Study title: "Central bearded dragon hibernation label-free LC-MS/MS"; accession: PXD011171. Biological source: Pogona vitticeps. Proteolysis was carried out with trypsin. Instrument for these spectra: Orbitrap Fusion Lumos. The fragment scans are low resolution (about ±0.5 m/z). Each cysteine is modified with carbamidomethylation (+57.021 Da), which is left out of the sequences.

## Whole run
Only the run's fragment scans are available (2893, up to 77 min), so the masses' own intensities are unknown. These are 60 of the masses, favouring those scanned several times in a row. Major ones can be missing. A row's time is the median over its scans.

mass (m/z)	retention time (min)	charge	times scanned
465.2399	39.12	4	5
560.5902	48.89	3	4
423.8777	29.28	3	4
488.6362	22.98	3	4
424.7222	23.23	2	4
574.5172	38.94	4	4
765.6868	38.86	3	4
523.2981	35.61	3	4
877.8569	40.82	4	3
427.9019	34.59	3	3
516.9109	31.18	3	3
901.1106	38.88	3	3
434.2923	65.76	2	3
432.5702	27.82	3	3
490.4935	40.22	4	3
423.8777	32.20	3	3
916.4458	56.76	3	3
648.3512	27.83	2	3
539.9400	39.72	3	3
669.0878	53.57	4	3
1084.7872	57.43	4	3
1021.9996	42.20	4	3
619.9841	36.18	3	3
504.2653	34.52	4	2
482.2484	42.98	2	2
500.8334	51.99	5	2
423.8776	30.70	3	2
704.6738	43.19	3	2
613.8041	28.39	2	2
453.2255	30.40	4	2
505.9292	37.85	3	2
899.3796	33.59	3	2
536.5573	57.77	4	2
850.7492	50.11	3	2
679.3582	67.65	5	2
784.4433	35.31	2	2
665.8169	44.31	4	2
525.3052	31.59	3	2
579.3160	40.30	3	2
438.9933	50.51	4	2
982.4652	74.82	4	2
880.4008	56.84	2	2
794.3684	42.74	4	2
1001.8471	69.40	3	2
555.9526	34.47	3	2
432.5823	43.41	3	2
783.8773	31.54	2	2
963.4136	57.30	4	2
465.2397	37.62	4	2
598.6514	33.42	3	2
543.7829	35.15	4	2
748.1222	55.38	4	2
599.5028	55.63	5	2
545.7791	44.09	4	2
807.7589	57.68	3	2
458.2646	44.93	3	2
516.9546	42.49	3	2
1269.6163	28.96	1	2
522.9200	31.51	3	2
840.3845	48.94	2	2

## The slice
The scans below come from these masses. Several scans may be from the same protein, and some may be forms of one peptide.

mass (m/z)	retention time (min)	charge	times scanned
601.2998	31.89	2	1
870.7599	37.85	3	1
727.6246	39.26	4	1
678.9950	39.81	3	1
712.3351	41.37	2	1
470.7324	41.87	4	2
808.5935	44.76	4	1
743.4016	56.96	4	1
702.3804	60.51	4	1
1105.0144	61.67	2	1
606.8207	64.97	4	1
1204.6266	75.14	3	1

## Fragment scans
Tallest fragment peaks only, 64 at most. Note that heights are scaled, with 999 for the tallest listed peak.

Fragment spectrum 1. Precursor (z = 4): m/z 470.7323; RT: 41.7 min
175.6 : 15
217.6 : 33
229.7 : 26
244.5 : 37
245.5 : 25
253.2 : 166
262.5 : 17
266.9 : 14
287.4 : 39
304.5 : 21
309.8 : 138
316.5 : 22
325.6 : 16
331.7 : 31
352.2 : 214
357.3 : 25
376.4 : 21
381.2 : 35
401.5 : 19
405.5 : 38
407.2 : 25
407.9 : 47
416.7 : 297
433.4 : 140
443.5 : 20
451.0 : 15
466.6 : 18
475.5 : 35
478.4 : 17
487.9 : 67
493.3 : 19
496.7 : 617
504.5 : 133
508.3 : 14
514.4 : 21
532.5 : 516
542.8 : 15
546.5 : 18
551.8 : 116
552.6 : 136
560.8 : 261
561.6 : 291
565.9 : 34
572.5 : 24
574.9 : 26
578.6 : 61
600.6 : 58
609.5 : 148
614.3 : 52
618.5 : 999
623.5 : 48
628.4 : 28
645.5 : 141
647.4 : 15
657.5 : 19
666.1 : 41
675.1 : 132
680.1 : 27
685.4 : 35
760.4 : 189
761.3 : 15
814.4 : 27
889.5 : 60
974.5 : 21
Fragment ions: 475.5 (y4); 416.7 (y7^2); 496.7 (y8^2); 560.8 (y9^2); 618.5 (y10^2); 675.1 (y11^2); 433.4 (b3); 532.5 (b4); 645.5 (b5); 760.4 (b6); 889.5 (b7); 685.4 (y6-NH3); 814.4 (y7-NH3); 551.8 (y9-H2O^2); 609.5 (y10-H2O^2); 514.4 (b4-H2O); 628.4 (b5-NH3); 761.3 (b6 M+1)
Putative IDs: {"FREVLDECEARVNSR": 0.99}

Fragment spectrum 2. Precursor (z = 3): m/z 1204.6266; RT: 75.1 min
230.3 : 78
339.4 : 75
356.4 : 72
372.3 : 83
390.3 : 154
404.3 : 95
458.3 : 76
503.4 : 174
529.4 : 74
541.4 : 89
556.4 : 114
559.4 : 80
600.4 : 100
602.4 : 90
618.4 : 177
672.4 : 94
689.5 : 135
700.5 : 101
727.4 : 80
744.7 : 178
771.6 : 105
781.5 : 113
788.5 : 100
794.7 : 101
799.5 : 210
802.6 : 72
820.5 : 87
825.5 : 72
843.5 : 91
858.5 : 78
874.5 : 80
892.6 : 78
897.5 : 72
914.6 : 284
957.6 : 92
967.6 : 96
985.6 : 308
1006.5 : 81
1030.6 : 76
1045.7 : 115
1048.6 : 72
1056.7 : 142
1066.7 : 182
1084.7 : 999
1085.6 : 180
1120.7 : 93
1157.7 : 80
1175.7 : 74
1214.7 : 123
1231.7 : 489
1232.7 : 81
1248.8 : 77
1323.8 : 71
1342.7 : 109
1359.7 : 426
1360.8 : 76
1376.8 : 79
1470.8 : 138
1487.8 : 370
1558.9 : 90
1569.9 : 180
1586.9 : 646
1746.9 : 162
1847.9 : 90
Fragment ions: none
Putative IDs: no confident match

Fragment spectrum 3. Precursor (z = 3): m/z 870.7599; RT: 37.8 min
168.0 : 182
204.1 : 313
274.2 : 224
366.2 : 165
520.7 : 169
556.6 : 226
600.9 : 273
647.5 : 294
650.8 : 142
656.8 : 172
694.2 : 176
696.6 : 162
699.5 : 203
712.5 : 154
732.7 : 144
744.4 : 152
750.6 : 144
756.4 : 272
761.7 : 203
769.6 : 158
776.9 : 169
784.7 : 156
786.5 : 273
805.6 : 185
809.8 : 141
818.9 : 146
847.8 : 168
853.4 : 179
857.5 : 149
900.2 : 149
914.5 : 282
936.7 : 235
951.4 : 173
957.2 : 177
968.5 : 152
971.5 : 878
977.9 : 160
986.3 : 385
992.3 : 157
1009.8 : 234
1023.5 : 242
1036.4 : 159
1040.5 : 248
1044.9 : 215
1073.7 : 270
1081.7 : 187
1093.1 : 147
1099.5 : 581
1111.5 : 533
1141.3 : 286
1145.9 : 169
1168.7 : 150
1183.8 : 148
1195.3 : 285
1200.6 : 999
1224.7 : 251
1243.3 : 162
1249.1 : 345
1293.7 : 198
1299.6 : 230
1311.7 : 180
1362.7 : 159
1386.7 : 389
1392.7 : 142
Fragment ions: 699.5 (y6); 786.5 (y7); 857.5 (y8); 914.5 (y9); 971.5 (y10); 1099.5 (y11); 1200.6 (y12); 600.9 (y12^2); 1299.6 (y13); 1386.7 (y14); 694.2 (y14^2); 750.6 (y15^2); 761.7 (y25^3); 1040.5 (b13); 520.7 (b13^2); 1111.5 (b14); 556.6 (b14^2); 1224.7 (b15); 1311.7 (b16); 756.4 (b18^2); 776.9 (y16-H2O^2); 951.4 (b12-H2O); 647.5 (b16-H2O^2); 1392.7 (b17-H2O)
Putative IDs: {"ASGLGHASSGGSAALSVTQGGASSHQATR": 0.90}

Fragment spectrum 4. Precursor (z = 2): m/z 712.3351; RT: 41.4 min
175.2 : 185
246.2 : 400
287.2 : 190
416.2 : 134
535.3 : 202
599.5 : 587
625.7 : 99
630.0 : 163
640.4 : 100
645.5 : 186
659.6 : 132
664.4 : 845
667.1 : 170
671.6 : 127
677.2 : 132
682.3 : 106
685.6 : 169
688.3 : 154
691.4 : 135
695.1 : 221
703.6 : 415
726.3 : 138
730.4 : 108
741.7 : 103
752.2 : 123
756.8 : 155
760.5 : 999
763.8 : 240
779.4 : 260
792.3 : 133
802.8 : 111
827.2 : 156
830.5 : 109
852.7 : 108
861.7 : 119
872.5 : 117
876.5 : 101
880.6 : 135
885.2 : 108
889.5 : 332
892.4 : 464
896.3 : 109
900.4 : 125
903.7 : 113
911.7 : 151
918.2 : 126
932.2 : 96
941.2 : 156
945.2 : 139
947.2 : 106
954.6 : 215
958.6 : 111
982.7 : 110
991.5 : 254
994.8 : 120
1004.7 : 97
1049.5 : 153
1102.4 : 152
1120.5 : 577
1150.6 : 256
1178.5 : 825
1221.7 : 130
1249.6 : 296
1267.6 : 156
Compared with scan 1, this peptide measures about 456.24 Da lighter. Recurring here: scan 1's b5, b6 and b7.
Fragment ions: 175.2 (y1); 246.2 (y2); 535.3 (y4); 664.4 (y5); 779.4 (y6); 892.4 (y7); 991.5 (y8); 1120.5 (y9); 645.5 (b5); 760.5 (b6); 889.5 (b7); 1049.5 (b8); 1178.5 (b9); 1249.6 (b10); 287.2 (b2-NH3); 416.2 (b3-NH3); 872.5 (b7-NH3); 1150.6 (a9); 703.6 (parent-H2O^2)
Putative IDs: {"FREVLDECEAR": 0.99}

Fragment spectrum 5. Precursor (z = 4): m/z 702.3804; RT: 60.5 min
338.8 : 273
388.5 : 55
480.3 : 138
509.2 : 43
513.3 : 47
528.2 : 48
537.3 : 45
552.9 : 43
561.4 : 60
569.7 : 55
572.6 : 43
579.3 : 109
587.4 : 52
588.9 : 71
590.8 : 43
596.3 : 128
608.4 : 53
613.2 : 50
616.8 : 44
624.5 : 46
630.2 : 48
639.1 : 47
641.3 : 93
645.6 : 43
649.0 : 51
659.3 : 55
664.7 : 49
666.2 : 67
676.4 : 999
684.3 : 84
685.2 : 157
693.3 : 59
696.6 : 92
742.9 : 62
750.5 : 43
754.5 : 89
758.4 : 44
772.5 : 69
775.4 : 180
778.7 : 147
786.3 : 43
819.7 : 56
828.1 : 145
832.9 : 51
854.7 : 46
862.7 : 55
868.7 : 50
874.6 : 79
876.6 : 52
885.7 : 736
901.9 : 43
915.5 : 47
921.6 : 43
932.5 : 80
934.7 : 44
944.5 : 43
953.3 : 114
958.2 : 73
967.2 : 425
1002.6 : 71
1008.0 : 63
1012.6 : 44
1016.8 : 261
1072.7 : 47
Fragment ions: 480.3 (y4); 579.3 (y5); 676.4 (y6); 338.8 (y6^2); 775.4 (y7); 874.6 (y8); 685.2 (y18^3); 641.3 (b6); 754.5 (b7); 1012.6 (b9); 742.9 (b13^2); 778.7 (b14^2); 828.1 (b15^2); 885.7 (b16^2); 967.2 (b17^2); 1016.8 (b18^2); 659.3 (y6-NH3); 758.4 (y7-NH3)
Putative IDs: {"AKQSLLLEEKENTAVDYVVPVFTGR": 0.99}

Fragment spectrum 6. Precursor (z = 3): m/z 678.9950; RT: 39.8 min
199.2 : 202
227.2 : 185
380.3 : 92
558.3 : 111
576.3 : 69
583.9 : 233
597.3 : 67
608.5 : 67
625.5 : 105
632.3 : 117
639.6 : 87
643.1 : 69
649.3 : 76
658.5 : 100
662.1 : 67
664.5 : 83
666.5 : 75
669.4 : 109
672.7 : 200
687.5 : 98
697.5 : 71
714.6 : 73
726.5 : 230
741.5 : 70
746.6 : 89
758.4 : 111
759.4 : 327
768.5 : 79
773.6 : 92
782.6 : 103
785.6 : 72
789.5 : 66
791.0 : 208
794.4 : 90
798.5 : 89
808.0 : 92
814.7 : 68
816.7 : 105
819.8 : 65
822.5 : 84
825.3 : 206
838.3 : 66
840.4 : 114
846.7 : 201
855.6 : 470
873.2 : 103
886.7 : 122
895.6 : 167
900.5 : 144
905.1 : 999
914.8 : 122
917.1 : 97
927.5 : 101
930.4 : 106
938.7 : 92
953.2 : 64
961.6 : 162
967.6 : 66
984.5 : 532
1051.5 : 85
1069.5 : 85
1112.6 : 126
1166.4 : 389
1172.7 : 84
Fragment ions: 558.3 (y5); 687.5 (y6); 758.4 (y7); 984.5 (y9); 1112.6 (y10); 625.5 (y11^2); 726.5 (y13^2); 791.0 (y14^2); 855.6 (y15^2); 905.1 (y16^2); 961.6 (y17^2); 227.2 (b2); 1051.5 (b9); 639.6 (b11^2); 669.4 (y6-H2O); 768.5 (b7-H2O); 199.2 (a2)
Putative IDs: {"LLVEESDHQPEAEASQPR": 0.99}

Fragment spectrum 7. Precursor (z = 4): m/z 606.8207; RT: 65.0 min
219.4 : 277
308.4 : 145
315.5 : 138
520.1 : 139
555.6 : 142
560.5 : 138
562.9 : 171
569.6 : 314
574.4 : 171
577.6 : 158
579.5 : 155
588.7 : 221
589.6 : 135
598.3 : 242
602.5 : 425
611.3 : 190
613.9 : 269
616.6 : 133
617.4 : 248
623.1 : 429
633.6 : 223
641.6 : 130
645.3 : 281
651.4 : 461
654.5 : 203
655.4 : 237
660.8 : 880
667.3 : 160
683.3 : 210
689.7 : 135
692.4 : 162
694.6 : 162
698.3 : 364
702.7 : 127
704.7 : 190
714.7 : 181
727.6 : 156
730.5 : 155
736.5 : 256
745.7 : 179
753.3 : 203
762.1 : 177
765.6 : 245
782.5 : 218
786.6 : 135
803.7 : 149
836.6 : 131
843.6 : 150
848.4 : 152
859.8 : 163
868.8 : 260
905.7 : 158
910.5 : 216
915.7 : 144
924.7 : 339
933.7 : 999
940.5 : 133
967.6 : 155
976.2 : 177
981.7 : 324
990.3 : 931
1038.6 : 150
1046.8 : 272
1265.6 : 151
Fragment ions: 219.4 (y2); 308.4 (b3); 782.5 (b7); 910.5 (b8); 1038.6 (b9); 520.1 (b9^2); 569.6 (b10^2); 1265.6 (b11); 633.6 (b11^2); 762.1 (b13^2); 933.7 (b16^2); 623.1 (b16^3); 990.3 (b17^2); 660.8 (b17^3); 1046.8 (b18^2); 698.3 (b18^3); 736.5 (b19^3); 560.5 (b10-H2O^2); 803.7 (b14-H2O^2); 924.7 (b16-H2O^2); 602.5 (parent-H2O^4)
Putative IDs: {"VAHTEEDKQVQKETLELLNSL": 0.99}

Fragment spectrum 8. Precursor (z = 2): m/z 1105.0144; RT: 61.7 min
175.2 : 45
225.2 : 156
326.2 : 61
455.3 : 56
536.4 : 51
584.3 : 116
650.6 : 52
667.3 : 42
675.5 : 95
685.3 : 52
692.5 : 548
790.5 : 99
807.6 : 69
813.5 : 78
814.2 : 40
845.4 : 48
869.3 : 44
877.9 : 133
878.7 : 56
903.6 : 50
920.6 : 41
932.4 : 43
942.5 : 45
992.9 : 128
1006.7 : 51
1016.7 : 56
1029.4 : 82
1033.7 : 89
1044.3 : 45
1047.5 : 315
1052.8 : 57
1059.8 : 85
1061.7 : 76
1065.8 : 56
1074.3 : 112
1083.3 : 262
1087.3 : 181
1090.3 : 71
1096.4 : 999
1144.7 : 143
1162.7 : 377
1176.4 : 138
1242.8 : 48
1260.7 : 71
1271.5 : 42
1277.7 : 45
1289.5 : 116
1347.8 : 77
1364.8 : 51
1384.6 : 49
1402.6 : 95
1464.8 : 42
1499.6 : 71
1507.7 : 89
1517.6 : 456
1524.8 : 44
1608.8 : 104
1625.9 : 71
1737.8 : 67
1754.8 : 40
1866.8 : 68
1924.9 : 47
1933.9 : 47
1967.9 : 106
Fragment ions: 175.2 (y1); 692.5 (y5); 807.6 (y6); 920.6 (y7); 1033.7 (y8); 1162.7 (y9); 1277.7 (y10); 1364.8 (y11); 1524.8 (y12); 1625.9 (y13); 813.5 (y13^2); 1754.8 (y14); 877.9 (y14^2); 942.5 (y15^2); 992.9 (y16^2); 1061.7 (y17^2); 225.2 (b2); 326.2 (b3); 455.3 (b4); 584.3 (b5); 685.3 (b6); 845.4 (b7); 932.4 (b8); 1047.5 (b9); 1176.4 (b10); 1289.5 (b11); 1402.6 (b12); 1517.6 (b13); 1933.9 (b16); 675.5 (y5-NH3); 790.5 (y6-NH3); 903.6 (y7-NH3); 1016.7 (y8-NH3); 1144.7 (y9-H2O); 1260.7 (y10-NH3); 1347.8 (y11-NH3); 1507.7 (y12-NH3); 1608.8 (y13-NH3); 1737.8 (y14-NH3); 1866.8 (y15-NH3); 1967.9 (y16-NH3); 667.3 (b6-H2O); 1029.4 (b9-H2O); 1271.5 (b11-H2O); 1384.6 (b12-H2O); 1499.6 (b13-H2O); 1096.4 (parent-H2O^2)
Putative IDs: {"SHTEETCSDELIDFLRTR": 0.99}

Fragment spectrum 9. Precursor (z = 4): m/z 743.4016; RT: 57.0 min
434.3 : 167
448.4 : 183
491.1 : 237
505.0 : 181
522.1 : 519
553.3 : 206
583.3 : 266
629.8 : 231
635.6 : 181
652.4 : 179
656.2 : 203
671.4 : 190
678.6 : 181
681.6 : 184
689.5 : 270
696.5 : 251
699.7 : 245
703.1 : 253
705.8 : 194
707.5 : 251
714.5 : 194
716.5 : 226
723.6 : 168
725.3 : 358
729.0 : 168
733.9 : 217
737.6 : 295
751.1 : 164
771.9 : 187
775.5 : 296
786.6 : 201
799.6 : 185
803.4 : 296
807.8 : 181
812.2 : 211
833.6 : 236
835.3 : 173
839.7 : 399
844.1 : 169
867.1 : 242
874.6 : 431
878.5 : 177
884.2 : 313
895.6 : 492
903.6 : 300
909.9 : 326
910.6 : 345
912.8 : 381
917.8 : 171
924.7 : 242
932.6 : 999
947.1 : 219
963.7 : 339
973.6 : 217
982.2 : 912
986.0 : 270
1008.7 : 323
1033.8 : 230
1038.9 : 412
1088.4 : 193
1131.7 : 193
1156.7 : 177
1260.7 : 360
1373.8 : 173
Fragment ions: 775.5 (y7); 903.6 (y8); 1131.7 (y10); 1260.7 (y11); 1373.8 (y12); 932.6 (y16^2); 982.2 (y17^2); 1038.9 (y18^2); 1088.4 (y19^2); 909.9 (y24^3); 895.6 (b8); 448.4 (b8^2); 1008.7 (b9); 505.0 (b9^2); 799.6 (b14^2)
Putative IDs: {"DKPLKDVVIVDCNTIEVEKPFAIAKE": 0.99}

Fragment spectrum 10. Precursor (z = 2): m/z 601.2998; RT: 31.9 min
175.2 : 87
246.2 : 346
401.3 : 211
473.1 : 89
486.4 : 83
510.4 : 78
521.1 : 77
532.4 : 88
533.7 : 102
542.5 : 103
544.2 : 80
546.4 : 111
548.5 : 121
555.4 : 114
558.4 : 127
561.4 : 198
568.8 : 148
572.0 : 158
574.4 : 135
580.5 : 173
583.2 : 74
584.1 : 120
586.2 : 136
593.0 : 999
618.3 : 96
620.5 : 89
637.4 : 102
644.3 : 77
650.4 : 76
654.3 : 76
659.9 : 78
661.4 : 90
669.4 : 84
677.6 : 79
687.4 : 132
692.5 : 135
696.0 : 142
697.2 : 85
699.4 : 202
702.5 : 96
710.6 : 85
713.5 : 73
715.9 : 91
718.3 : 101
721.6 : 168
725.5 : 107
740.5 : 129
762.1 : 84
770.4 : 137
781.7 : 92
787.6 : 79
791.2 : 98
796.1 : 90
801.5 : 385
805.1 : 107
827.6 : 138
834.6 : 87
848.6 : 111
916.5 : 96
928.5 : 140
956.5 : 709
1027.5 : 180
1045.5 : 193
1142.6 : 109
Fragment ions: 175.2 (y1); 246.2 (y2); 687.4 (y7); 801.5 (y8); 916.5 (y9); 1045.5 (y10); 401.3 (b3); 586.2 (b5); 699.4 (b6); 770.4 (b7); 827.6 (b8); 956.5 (b9); 1027.5 (b10); 669.4 (y7-H2O); 558.4 (a5); 928.5 (a9)
Putative IDs: {"REDNALAGEAR": 0.99}

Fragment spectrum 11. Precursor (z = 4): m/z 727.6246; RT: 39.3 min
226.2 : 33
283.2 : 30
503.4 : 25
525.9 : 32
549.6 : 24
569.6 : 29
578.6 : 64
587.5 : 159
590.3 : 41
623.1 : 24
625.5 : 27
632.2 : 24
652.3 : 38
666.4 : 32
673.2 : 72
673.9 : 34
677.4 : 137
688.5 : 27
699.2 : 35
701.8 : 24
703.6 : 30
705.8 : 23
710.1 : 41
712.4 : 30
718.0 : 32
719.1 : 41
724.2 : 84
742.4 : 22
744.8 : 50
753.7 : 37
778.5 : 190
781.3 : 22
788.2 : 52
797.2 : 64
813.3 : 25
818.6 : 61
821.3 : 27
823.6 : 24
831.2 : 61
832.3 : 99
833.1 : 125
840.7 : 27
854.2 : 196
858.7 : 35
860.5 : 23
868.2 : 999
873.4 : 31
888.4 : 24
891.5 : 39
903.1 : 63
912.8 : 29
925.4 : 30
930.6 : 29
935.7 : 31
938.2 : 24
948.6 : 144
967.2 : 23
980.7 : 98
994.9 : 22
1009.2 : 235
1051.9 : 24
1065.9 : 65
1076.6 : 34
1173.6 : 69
Fragment ions: 503.4 (y4); 590.3 (y5); 677.4 (y6); 778.5 (y7); 891.5 (y8); 948.6 (y9); 1076.6 (y10); 1173.6 (y11); 587.5 (y11^2); 832.3 (b15^2); 868.2 (b16^2); 980.7 (b18^2); 1009.2 (b19^2)
Putative IDs: {"TNRAQPQAPRQQESAAPQGLTSSTLNR": 0.99}

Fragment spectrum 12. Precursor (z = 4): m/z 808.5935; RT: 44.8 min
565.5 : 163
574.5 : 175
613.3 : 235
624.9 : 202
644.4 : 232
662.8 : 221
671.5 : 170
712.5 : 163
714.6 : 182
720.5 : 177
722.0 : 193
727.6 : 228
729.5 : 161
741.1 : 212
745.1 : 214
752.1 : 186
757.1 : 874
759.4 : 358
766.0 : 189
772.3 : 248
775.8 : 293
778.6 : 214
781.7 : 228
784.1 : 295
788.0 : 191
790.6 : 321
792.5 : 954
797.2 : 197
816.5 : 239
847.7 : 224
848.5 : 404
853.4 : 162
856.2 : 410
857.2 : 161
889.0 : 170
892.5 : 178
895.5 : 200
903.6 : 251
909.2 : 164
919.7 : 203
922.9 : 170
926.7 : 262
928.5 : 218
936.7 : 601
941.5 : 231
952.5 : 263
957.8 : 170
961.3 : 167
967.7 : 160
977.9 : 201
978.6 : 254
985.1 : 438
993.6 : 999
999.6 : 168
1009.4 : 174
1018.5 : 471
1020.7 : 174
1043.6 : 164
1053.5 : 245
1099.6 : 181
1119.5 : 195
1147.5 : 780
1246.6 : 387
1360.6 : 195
Fragment ions: 613.3 (y4); 895.5 (y7); 952.5 (y8); 1053.5 (y9); 671.5 (y11^2); 757.1 (y13^2); 792.5 (y14^2); 856.2 (y15^2); 936.7 (y16^2); 993.6 (y17^2); 644.4 (b5); 759.4 (b6); 1018.5 (b9); 1147.5 (b10); 574.5 (b10^2); 1246.6 (b11); 1360.6 (b12); 889.0 (b16^2); 1119.5 (a10)
Putative IDs: {"VRDCIDGSDEVNCQAGNQCTGPGKFMCR": 0.99}

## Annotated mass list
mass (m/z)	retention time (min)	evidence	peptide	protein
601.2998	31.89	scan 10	REDNALAGEAR	NES
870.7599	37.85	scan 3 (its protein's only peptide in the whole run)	ASGLGHASSGGSAALSVTQGGASSHQATR	TP53BP1 (rests on one peptide)
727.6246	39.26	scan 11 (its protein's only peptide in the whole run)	TNRAQPQAPRQQESAAPQGLTSSTLNR	ESAM (rests on one peptide)
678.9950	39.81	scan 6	LLVEESDHQPEAEASQPR	NES
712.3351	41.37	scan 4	FREVLDECEAR	UQCRH
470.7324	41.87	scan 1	FREVLDECEARVNSR	UQCRH
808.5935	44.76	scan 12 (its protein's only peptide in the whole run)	VRDCIDGSDEVNCQAGNQCTGPGKFMCR	VLDLR (rests on one peptide)
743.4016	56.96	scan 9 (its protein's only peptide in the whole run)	DKPLKDVVIVDCNTIEVEKPFAIAKE	PPIB (rests on one peptide)
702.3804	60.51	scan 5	AKQSLLLEEKENTAVDYVVPVFTGR	MYOM1
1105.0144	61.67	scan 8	SHTEETCSDELIDFLRTR	UQCRH
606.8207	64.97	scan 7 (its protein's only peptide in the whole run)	VAHTEEDKQVQKETLELLNSL	RMDN1 (rests on one peptide)
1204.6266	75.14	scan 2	unassigned	-

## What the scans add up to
- Scans 1, 4 and 8: 3 peptides of Cytochrome b-c1 complex subunit 6 (UQCRH, A0ABM5G7Q4). These scans cover residues 43-75 of its 88 residues.
- Scans 6 and 10: 2 peptides of Nestin (NES, A0A6J0U1R6). These scans cover residues 898-908 and 1560-1577 of its 1971 residues.